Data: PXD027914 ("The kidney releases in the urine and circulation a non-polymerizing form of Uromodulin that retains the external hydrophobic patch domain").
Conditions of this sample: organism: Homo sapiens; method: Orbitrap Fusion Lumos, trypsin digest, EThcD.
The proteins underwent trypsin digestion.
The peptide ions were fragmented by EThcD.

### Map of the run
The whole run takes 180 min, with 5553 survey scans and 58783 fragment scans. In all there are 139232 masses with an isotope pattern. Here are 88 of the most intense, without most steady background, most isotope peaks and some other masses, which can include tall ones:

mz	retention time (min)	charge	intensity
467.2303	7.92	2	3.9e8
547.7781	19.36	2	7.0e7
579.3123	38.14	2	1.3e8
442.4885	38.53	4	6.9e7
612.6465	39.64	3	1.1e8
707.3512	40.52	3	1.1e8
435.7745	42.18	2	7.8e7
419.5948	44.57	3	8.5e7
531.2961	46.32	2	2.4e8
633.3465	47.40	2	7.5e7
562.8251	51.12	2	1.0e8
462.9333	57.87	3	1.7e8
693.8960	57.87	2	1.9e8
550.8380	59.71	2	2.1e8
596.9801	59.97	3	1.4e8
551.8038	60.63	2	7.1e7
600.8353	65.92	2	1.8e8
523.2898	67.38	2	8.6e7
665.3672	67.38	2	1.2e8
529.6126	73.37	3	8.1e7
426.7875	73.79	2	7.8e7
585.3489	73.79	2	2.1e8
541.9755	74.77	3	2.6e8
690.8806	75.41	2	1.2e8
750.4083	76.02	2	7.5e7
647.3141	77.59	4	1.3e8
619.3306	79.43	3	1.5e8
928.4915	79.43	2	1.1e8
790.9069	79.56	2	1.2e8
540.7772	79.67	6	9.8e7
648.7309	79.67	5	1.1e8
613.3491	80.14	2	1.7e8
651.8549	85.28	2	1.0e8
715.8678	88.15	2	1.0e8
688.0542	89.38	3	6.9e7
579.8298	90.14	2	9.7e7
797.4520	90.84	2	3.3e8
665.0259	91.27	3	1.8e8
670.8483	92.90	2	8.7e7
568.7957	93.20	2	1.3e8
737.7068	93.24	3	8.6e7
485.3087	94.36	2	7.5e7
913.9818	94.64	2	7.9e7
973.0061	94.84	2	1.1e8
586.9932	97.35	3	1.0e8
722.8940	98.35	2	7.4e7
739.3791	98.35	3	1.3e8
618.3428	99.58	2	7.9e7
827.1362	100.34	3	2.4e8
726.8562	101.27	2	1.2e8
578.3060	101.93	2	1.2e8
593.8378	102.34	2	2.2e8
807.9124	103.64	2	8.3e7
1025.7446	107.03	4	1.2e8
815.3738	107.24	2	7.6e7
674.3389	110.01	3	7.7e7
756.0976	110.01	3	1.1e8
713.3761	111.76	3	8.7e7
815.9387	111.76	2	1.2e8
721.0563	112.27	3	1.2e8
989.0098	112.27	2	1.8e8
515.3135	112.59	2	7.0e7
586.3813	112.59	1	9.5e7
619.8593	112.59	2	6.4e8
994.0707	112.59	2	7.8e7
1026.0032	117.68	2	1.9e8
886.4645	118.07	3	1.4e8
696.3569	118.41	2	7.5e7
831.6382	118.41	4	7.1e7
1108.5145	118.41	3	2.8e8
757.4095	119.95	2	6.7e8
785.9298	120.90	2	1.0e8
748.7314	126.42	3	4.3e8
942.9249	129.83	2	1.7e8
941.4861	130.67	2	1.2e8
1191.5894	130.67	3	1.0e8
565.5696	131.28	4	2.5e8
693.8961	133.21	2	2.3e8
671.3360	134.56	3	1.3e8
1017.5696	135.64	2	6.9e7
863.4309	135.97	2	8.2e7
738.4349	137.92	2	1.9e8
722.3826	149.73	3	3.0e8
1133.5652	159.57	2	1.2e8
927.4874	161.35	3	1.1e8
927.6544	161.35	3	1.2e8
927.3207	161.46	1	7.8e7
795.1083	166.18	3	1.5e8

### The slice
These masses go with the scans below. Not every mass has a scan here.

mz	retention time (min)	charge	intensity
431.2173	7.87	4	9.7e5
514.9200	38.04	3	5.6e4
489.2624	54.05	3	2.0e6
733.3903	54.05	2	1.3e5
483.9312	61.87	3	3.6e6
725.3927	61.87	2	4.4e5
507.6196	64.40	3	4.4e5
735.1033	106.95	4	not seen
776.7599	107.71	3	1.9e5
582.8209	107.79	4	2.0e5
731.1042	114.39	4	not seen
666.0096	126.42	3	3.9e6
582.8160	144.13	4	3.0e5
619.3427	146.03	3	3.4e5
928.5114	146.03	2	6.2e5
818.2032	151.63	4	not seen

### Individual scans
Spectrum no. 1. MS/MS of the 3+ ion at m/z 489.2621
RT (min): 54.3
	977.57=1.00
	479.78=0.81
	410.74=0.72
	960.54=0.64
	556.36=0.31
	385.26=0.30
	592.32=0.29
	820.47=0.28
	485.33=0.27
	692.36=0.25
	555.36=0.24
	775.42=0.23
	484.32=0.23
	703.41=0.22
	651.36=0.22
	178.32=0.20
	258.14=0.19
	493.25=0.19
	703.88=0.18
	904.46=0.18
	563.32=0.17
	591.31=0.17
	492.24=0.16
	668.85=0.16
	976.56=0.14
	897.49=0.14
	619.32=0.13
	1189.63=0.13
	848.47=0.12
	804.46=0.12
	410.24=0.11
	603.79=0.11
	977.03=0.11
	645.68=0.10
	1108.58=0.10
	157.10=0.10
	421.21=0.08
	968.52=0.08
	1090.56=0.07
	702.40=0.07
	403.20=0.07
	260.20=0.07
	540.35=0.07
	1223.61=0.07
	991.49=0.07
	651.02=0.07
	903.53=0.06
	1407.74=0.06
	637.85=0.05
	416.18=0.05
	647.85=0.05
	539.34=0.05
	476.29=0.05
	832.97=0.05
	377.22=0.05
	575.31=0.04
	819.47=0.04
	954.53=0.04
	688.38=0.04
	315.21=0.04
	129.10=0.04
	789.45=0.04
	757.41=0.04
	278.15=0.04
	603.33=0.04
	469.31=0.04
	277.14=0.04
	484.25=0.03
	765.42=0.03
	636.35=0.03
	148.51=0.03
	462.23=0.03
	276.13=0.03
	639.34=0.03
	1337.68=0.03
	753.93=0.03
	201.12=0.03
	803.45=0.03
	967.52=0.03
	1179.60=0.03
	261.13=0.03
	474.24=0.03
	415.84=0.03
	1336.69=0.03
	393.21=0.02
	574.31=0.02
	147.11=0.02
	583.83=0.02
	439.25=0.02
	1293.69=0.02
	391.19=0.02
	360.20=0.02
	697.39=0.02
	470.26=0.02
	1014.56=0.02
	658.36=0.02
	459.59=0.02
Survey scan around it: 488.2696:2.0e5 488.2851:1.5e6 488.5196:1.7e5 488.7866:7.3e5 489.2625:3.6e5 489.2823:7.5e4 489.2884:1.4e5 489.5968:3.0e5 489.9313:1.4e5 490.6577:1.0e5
Proposed peptides:
1. LM[Oxidation]VVSERYPDLK [secure, 99%]
Ions assigned: y1 (147.11) | y2 (260.20) | y10++ (603.33) | z5 (619.32) | z6 (775.42) | z7 (904.46) | z8 (991.49) | z9 (1090.56) | z10 (1189.63) | b2 (261.13) | b3 (360.20) | b10++ (603.79) | c2 (278.15) | c3 (377.22) | c4 (476.29) | c5 (563.32) | c6 (692.36) | c7 (848.47) | c9 (1108.58) | c10 (1223.61) | c11 (1336.69) | c11++ (668.85) | y1-H2O (129.10) | z11+H (1337.68)

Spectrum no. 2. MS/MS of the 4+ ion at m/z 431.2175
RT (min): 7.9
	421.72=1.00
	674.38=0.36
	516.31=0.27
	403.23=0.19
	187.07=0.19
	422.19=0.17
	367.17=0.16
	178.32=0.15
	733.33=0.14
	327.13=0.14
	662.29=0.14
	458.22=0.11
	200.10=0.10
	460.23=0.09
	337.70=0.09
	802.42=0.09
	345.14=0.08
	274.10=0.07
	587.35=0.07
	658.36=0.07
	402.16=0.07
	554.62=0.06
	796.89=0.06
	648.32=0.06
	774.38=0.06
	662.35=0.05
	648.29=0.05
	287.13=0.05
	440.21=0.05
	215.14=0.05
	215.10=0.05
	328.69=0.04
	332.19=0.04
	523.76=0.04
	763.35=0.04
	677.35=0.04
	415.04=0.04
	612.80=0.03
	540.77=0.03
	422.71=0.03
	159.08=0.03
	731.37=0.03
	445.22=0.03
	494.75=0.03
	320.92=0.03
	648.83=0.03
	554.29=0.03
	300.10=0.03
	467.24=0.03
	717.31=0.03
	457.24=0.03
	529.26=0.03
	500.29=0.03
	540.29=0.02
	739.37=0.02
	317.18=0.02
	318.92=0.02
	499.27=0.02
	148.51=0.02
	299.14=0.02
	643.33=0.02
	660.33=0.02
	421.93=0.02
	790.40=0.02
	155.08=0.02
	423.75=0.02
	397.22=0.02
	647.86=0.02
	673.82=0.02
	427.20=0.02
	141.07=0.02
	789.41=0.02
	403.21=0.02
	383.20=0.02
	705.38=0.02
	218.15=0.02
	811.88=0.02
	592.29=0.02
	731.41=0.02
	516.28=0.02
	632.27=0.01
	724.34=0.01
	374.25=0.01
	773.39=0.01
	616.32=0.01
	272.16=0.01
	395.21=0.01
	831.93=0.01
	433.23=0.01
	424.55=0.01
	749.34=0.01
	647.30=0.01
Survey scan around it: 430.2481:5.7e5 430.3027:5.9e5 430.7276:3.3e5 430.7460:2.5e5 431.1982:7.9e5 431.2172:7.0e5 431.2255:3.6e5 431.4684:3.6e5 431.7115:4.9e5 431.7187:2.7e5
Proposed peptides:
1. TGNHLHQQFSGRPDK [probable, 90%]
Ions assigned: z4 (499.27) | z6 (643.33) | z7 (790.40) | z9++ (523.76) | z10++ (592.29) | z11++ (648.83) | z13++ (774.38) | b2 (159.08) | c4 (427.20) | c5 (540.29) | c6 (677.35) | c8++ (467.24) | c9++ (540.77) | c11++ (612.80) | c13++ (739.37) | c14++ (796.89) | y13-H2O++ (773.39) | b2-H2O (141.07) | b12-NH3++ (673.82)

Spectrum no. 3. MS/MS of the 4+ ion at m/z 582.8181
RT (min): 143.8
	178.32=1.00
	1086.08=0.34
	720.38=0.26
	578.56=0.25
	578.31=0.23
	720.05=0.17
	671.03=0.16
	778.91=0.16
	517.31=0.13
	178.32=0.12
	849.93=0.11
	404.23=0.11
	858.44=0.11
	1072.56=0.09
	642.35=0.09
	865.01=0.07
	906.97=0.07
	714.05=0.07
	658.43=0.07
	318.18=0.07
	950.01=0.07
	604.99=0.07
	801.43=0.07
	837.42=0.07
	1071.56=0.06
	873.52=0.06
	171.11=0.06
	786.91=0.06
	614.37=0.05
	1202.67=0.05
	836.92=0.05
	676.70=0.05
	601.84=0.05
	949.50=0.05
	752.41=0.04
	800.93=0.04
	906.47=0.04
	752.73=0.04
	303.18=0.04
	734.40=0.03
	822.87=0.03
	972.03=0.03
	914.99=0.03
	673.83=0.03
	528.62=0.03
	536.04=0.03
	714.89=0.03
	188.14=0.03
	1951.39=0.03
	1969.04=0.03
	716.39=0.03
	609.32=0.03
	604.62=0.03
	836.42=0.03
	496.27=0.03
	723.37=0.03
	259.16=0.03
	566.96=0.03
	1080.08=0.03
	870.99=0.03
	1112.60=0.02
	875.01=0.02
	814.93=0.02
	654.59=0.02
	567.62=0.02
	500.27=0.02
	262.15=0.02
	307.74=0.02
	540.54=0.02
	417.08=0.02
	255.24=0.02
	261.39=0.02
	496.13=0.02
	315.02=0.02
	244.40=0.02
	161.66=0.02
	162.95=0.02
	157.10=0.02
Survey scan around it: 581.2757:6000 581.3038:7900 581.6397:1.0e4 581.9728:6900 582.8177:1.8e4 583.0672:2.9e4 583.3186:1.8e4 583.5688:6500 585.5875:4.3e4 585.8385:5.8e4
Proposed peptides:
1. GIFPLLDKVSDEPTADLLTQR [uncertain, 50%]
2. GLFPLLDKVSDEPTADLLTQR [uncertain, 50%]
Ions assigned (top candidate): y2 (303.18) | y3 (404.23) | y4 (517.31) | y4++ (259.16) | y14++ (786.91) | y18+++ (671.03) | y19+++ (720.05) | z5 (614.37) | z14++ (778.91) | z15++ (836.42) | z17++ (949.50) | z19++ (1071.56) | z20+++ (752.41) | b2 (171.11) | b3 (318.18) | b16++ (849.93) | b17++ (906.47) | c2 (188.14) | c6 (658.43) | c11 (1202.67) | c11++ (601.84) | c13++ (714.89) | c15++ (800.93) | c16++ (858.44) | c17++ (914.99) | c20++ (1086.08) | p-H2O++++ (578.31) | p-NH3++++ (578.56) | y19+++ 13C (720.38) | c15++ 13C (801.43) | z15++ 13C (836.92) | z15++ 13C2 (837.42) | b17++ 13C (906.97) | z17++ 13C (950.01)

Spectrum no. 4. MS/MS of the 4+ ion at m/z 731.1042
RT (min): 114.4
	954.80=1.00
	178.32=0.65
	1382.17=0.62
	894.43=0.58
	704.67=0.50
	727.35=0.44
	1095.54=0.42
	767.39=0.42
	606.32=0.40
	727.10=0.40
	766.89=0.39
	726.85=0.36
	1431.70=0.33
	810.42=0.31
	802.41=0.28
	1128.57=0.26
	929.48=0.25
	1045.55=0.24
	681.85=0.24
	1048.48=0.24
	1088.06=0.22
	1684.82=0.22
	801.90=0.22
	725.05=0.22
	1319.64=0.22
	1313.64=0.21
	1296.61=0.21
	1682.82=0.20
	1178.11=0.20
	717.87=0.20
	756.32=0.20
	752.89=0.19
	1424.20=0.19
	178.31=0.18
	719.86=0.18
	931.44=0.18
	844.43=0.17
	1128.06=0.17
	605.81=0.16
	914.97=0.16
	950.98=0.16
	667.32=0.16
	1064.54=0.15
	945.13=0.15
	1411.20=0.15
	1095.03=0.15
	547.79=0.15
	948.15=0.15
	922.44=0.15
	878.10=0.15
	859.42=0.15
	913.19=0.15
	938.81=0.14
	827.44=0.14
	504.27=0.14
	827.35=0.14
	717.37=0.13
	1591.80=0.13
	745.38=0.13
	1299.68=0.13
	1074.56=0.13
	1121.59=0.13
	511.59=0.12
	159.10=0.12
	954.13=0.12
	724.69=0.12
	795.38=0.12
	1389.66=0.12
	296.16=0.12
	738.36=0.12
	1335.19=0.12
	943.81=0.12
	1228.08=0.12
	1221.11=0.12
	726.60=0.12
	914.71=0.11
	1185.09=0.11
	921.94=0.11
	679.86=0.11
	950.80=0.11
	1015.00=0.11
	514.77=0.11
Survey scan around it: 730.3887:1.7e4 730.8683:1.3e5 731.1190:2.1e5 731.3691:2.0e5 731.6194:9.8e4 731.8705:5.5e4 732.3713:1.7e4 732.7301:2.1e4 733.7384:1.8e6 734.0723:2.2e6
Proposed peptides:
1. SMAPNPIVFAC[Carbamidomethyl]SNPDPEISPELAHATR [probable, 90%]
Ions assigned: y14++ (766.89) | y14+++ (511.59) | y19+++ (704.67) | y24+++ (878.10) | z1 (159.10) | z16++ (859.42) | z19++ (1048.48) | b8 (810.42) | c8 (827.44) | c10 (1045.55) | c24++ (1296.61) | p-H2O++++ (726.60) | p-NH3++++ (726.85) | p-NH3++++ 13C (727.10) | p-NH3++++ 13C2 (727.35) | y14++ 13C (767.39)

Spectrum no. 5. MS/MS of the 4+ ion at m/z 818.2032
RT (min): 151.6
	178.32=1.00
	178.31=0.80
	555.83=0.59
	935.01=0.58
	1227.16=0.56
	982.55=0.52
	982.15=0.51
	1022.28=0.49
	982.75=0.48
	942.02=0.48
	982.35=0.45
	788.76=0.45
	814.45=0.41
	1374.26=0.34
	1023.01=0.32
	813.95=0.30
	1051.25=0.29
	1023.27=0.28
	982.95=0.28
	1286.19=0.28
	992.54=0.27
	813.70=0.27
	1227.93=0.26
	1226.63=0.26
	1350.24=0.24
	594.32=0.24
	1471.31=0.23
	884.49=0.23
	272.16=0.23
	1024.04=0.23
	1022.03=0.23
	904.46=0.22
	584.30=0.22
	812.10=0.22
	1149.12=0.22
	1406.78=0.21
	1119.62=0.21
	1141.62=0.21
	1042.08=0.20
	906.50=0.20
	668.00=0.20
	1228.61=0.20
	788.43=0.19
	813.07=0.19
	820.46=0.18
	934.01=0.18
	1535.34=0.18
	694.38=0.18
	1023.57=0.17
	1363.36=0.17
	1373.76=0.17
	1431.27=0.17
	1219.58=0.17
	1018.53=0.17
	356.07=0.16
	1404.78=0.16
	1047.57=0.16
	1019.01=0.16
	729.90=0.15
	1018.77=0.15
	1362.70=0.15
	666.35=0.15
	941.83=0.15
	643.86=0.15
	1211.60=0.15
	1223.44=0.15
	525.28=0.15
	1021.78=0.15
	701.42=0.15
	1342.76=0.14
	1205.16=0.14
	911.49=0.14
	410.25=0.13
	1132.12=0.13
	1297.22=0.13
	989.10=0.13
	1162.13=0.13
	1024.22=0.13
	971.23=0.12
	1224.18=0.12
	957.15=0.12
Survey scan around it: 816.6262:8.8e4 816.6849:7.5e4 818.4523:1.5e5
Proposed peptides:
1. ALAHDGPVLVDVVTATQELVMPPSIKLEQAK [secure, 99%]
Ions assigned: y10++ (555.83) | y16++ (906.50) | y17++ (942.02) | y18++ (992.54) | y19++ (1042.08) | y21++ (1149.12) | z17++ (934.01) | z26++ (1373.76) | z27++ (1431.27) | b12++ (594.32) | b13++ (643.86) | b14++ (694.38) | b15++ (729.90) | c4 (410.25) | c5 (525.28) | c14 (1404.78) | c20++ (1023.57) | c25++ (1286.19) | c26++ (1350.24) | c27++ (1406.78) | c28++ (1471.31) | c29++ (1535.34) | c30+++ (1047.57) | z6+H (701.42) | p-H2O++++ (813.70) | p-NH3++++ (813.95) | int. VTA (272.16) | z26++ 13C (1374.26)

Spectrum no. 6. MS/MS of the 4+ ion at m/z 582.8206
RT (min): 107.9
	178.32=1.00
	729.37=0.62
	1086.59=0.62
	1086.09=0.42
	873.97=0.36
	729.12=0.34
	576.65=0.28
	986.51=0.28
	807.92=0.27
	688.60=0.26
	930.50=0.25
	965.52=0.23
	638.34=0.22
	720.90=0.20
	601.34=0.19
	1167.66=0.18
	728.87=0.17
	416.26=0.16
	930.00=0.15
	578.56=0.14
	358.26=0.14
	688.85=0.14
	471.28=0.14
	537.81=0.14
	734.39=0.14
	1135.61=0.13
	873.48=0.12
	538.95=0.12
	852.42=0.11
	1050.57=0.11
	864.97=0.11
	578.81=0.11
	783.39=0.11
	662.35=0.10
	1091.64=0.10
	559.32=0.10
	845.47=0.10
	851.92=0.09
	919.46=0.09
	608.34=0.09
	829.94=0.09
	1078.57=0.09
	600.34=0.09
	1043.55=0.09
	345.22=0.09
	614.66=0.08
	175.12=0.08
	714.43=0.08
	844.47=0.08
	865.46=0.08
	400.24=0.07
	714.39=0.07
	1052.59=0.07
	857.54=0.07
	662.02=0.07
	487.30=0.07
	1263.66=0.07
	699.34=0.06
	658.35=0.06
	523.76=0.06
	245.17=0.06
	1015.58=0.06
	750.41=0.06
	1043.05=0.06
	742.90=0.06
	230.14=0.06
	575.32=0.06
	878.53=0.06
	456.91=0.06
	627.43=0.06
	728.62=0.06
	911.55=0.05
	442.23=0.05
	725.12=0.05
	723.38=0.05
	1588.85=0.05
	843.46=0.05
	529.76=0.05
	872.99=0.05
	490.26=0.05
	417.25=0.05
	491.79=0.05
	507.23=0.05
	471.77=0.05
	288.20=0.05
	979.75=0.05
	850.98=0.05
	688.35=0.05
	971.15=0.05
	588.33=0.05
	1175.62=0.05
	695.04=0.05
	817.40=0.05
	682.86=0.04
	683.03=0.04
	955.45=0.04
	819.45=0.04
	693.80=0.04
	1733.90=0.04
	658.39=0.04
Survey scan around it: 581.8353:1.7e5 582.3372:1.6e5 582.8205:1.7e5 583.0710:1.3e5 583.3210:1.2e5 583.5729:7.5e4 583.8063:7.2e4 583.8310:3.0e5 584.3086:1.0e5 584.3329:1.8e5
Proposed peptides:
1. RAILVGHNSSFDLGFLNAAVAR [secure, 99%]
Ions assigned: y1 (175.12) | y3 (345.22) | y4 (416.26) | y5 (487.30) | y6 (601.34) | y7 (714.43) | y21++ (1086.59) | z2 (230.14) | z4 (400.24) | z5 (471.28) | z8 (845.47) | z10 (1015.58) | z13++ (682.86) | z15++ (783.39) | z16++ (851.92) | z19++ (986.51) | z20++ (1043.05) | z21++ (1078.57) | b14++ (734.39) | b15++ (807.92) | b15+++ (538.95) | b16+++ (576.65) | b17+++ (614.66) | b18+++ (638.34) | b19+++ (662.02) | b20+++ (695.04) | c2 (245.17) | c3 (358.26) | c6 (627.43) | c8 (878.53) | c10 (1052.59) | c11++ (600.34) | c13++ (714.39) | c14++ (742.90) | c16++ (872.99) | c17++ (930.00) | c18++ (965.52) | c20++ (1050.57) | c21++ (1086.09) | p-NH3++++ (578.56) | p-NH3++++ 13C (578.81) | b19+++ 13C (662.35) | z16++ 13C (852.42) | c17++ 13C (930.50)

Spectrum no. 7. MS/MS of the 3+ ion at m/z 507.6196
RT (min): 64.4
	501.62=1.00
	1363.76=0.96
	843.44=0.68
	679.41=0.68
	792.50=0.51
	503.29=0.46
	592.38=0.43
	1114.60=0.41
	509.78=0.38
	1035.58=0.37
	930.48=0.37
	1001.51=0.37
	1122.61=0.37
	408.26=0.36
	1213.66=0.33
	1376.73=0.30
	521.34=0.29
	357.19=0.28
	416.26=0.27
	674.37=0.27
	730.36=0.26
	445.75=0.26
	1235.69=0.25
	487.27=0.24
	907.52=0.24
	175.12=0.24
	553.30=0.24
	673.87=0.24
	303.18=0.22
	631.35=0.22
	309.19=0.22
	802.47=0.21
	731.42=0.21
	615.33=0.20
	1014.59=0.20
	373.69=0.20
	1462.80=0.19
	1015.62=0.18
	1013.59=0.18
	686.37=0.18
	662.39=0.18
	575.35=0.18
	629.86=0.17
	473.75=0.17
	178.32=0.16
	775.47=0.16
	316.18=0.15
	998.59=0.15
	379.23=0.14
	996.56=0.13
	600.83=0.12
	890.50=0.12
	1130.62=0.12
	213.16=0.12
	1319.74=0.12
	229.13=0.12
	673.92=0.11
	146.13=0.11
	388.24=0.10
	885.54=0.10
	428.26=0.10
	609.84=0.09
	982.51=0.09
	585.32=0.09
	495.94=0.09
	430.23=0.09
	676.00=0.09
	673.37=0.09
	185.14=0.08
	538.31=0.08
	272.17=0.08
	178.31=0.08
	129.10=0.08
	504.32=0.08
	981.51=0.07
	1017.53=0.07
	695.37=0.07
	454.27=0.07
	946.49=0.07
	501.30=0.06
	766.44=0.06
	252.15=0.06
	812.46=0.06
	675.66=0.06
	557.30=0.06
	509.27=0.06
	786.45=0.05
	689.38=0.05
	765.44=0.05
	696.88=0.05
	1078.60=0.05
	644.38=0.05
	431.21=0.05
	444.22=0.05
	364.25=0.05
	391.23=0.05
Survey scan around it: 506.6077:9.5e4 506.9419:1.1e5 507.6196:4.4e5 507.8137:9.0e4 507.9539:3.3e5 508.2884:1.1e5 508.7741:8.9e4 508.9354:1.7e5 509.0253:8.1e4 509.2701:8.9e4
Proposed peptides:
1. KYVLASLDQSLQR [secure, 99%]
Ions assigned: y1 (175.12) | y2 (303.18) | y3 (416.26) | y4 (503.29) | y4++ (252.15) | y5 (631.35) | y5++ (316.18) | y6++ (373.69) | y7++ (430.23) | y8 (946.49) | y8++ (473.75) | y9 (1017.53) | y9++ (509.27) | y10 (1130.62) | y12++ (696.88) | z4 (487.27) | z5 (615.33) | z6 (730.36) | z7 (843.44) | z8 (930.48) | z9 (1001.51) | z10 (1114.60) | z11 (1213.66) | z12 (1376.73) | b3 (391.23) | b4 (504.32) | b5 (575.35) | b6 (662.39) | b7 (775.47) | b7++ (388.24) | b8 (890.50) | b8++ (445.75) | b9++ (509.78) | b10++ (553.30) | b11++ (609.84) | b12++ (673.87) | c1 (146.13) | c2 (309.19) | c3 (408.26) | c4 (521.34) | c5 (592.38) | c6 (679.41) | c7 (792.50) | c8 (907.52) | c8++ (454.27) | c9 (1035.58) | c10 (1122.61) | c11 (1235.69) | c12 (1363.76) | y10-NH3++ (557.30) | b6-H2O (644.38) | b7-H2O++ (379.23) | b11-H2O++ (600.83) | p-H2O+++ (501.62) | int. VL (213.16) | b12++ 13C (674.37)

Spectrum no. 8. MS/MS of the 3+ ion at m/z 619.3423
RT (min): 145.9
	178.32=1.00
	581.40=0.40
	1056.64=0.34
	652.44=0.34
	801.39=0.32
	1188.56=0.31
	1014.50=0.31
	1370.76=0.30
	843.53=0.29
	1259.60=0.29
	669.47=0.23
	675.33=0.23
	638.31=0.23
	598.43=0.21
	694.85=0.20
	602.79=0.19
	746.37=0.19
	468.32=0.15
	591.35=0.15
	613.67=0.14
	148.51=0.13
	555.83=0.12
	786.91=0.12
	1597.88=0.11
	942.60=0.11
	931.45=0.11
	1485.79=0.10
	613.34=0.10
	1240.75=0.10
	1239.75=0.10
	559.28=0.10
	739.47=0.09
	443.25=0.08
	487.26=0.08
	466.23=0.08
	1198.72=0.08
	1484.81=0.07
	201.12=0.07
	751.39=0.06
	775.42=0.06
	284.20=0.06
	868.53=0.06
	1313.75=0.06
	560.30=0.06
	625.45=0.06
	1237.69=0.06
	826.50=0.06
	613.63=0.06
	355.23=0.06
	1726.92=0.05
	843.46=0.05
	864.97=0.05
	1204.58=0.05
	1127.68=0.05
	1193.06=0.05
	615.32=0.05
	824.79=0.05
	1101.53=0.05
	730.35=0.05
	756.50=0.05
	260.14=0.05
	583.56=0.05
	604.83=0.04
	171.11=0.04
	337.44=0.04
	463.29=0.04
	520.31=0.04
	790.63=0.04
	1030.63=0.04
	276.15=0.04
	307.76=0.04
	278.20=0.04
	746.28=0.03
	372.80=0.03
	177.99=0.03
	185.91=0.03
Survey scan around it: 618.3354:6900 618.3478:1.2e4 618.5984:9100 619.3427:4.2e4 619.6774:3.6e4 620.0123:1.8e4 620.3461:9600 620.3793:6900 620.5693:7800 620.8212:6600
Proposed peptides:
1. GLIALLASSVNAADGNIEK [secure, 99%]
Ions assigned: y2 (276.15) | y5 (560.30) | y6 (675.33) | y7 (746.37) | y9 (931.45) | y9++ (466.23) | y11++ (559.28) | y12 (1204.58) | y12++ (602.79) | y13++ (638.31) | y14++ (694.85) | y15++ (751.39) | y16++ (786.91) | y17++ (843.46) | z2 (260.14) | z4 (487.26) | z7 (730.35) | z8 (801.39) | z10 (1014.50) | z11 (1101.53) | z12 (1188.56) | z13 (1259.60) | b2 (171.11) | b3 (284.20) | b4 (355.23) | b5 (468.32) | b6 (581.40) | b7 (652.44) | b8 (739.47) | b9 (826.50) | c6 (598.43) | c7 (669.47) | c8 (756.50) | c9 (843.53) | c10 (942.60) | c11 (1056.64) | c12 (1127.68) | c13 (1198.72) | c14 (1313.75) | c15 (1370.76) | c16 (1484.81) | c17 (1597.88) | c18 (1726.92) | p-H2O+++ (613.34) | p-NH3+++ (613.67)

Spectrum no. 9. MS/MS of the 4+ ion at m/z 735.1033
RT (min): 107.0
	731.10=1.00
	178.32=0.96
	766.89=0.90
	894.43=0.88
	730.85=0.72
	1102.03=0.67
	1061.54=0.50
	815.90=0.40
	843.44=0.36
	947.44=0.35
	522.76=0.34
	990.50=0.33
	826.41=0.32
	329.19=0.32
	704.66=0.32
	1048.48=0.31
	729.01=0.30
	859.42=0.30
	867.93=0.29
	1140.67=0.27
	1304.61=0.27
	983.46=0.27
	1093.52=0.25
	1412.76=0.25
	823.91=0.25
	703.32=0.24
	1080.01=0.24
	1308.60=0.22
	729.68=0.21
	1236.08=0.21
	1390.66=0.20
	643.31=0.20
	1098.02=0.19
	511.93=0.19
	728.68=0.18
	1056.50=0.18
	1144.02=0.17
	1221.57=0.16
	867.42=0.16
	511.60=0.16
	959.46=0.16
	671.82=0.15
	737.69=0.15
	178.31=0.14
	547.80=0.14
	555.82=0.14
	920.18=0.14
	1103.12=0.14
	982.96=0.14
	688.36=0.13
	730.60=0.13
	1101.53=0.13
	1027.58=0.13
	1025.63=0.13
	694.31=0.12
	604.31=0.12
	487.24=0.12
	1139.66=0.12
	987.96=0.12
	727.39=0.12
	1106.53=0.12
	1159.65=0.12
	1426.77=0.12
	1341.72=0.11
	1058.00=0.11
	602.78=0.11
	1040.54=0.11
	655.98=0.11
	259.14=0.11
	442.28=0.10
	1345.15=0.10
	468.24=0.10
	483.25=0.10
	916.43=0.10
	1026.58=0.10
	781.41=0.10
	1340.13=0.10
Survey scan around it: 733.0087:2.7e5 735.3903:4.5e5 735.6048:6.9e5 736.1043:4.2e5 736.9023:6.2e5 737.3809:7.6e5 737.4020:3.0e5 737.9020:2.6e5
Against scan 4, this peptide measures about 16.00 Da heavier. The peaks in common include scan 4's y14++, y14+++, y19+++, z16++ and z19++. Moved by the same mass, divided by the ion's charge: that scan's b8 to 826.41, c8 to 843.44, c10 to 1061.54, c24++ to 1304.61.
Proposed peptides:
1. SM[Oxidation]APNPIVFAC[Carbamidomethyl]SNPDPEISPELAHATR [secure, 99%]
Ions assigned: y10++ (547.80) | y14++ (766.89) | y14+++ (511.60) | y15++ (823.91) | y16++ (867.42) | y17++ (947.44) | y18++ (982.96) | y19++ (1056.50) | y19+++ (704.66) | y20+++ (737.69) | z4 (468.24) | z7 (781.41) | z9++ (483.25) | z11++ (604.31) | z15++ (815.90) | z16++ (859.42) | z19++ (1048.48) | z20++ (1098.02) | b8 (826.41) | c8 (843.44) | c9 (990.50) | c10 (1061.54) | c11 (1221.57) | c12 (1308.60) | c24++ (1304.61) | c25++ (1340.13) | c26++ (1390.66) | y2-NH3 (259.14) | y3-H2O (329.19) | p-H2O++++ (730.60) | p-NH3++++ (730.85) | y14+++ 13C (511.93) | p-NH3++++ 13C (731.10) | y16++ 13C (867.93) | y18++ 13C (983.46)

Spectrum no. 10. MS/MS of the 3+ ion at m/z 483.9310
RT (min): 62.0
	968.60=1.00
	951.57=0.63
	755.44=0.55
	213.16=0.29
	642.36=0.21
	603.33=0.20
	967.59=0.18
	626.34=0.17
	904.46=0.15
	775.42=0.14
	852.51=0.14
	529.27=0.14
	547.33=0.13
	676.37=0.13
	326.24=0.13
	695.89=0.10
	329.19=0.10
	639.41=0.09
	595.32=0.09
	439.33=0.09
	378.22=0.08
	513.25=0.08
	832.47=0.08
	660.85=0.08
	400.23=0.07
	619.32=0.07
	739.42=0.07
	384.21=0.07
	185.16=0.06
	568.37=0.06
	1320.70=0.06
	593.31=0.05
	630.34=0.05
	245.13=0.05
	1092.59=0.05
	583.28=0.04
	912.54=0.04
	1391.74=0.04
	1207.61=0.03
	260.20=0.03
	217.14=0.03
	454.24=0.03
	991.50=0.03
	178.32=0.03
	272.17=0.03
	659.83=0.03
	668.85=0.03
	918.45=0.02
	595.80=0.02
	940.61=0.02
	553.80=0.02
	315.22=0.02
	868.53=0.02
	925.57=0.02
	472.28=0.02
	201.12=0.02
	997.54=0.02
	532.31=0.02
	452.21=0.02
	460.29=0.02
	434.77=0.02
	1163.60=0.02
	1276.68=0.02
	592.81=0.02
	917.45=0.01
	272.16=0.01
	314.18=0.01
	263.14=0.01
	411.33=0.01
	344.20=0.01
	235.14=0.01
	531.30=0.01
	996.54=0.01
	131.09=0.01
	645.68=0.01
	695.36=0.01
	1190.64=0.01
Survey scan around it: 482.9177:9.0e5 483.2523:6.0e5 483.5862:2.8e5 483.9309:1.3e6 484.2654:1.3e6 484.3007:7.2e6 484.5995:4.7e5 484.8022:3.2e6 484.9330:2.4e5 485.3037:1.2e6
Relative to scan 1, this peptide measures about 15.99 Da lighter. Shared peaks include that scan's y2, y10++, z5, z6, z7 and z8. Shifted by that mass, divided by the ion's charge: that scan's b2 to 245.13, b3 to 344.20, b10++ to 595.80, c4 to 460.29, c5 to 547.33.
Proposed peptides:
1. LMVVSERYPDLK [secure, 99%]
Ions assigned: y2 (260.20) | y4 (472.28) | y9++ (553.80) | y10++ (603.33) | y11++ (668.85) | z1 (131.09) | z5 (619.32) | z6 (775.42) | z7 (904.46) | z8 (991.50) | z10++ (595.32) | b2 (245.13) | b3 (344.20) | b10++ (595.80) | c4 (460.29) | c5 (547.33) | c6 (676.37) | c7 (832.47) | c9 (1092.59) | c10 (1207.61) | c11 (1320.70) | z10+H (1190.64) | a2 (217.14)

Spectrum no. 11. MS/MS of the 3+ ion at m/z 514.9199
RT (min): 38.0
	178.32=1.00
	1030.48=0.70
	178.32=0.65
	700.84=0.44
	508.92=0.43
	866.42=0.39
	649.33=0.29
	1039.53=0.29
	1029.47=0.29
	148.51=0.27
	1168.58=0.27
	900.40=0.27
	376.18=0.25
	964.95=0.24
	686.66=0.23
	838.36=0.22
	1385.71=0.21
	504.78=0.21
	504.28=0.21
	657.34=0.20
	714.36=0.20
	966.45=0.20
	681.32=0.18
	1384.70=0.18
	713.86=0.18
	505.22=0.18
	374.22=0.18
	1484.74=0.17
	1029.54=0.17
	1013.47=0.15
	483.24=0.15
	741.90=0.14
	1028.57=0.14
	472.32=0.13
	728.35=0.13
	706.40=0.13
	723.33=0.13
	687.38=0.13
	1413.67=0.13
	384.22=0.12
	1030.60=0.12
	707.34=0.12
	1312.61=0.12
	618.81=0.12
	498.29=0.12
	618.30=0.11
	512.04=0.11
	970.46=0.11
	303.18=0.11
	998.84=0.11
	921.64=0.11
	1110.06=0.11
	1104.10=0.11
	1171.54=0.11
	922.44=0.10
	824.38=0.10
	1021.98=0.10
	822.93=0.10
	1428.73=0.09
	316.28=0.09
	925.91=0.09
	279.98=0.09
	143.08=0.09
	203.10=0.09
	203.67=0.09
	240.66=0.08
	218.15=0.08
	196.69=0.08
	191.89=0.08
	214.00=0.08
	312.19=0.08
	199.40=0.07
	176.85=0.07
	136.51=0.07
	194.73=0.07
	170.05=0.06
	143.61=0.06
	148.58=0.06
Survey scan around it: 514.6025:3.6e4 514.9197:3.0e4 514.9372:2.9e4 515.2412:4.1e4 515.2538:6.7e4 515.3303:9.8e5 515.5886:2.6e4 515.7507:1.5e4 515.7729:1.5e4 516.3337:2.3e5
Proposed peptides:
1. AASEEFADKGFAATK [secure, 99%]
Ions assigned: y13++ (700.84) | z3 (303.18) | z4 (374.22) | z7 (706.40) | z10 (1039.53) | z11 (1168.58) | z14++ (728.35) | b2 (143.08) | c4 (376.18) | c5 (505.22) | c7 (723.33) | c8 (838.36) | c9 (966.45) | c13 (1312.61) | c14 (1413.67) | c14++ (707.34) | p-H2O+++ (508.92)

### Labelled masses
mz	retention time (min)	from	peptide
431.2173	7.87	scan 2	TGNHLHQQFSGRPDK
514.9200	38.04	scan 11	AASEEFADKGFAATK
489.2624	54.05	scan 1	LM[Oxidation]VVSERYPDLK
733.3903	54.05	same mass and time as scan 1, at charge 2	LM[Oxidation]VVSERYPDLK
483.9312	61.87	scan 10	LMVVSERYPDLK
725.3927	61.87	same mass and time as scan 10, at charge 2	LMVVSERYPDLK
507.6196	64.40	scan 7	KYVLASLDQSLQR
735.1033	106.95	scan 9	SM[Oxidation]APNPIVFAC[Carbamidomethyl]SNPDPEISPELAHATR
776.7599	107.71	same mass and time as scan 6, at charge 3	RAILVGHNSSFDLGFLNAAVAR
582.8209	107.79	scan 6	RAILVGHNSSFDLGFLNAAVAR
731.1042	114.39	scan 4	SMAPNPIVFAC[Carbamidomethyl]SNPDPEISPELAHATR
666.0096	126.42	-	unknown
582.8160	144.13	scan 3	GIFPLLDKVSDEPTADLLTQR (I or L uncertain)
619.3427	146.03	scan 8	GLIALLASSVNAADGNIEK
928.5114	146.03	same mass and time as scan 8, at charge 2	GLIALLASSVNAADGNIEK
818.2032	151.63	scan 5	ALAHDGPVLVDVVTATQELVMPPSIKLEQAK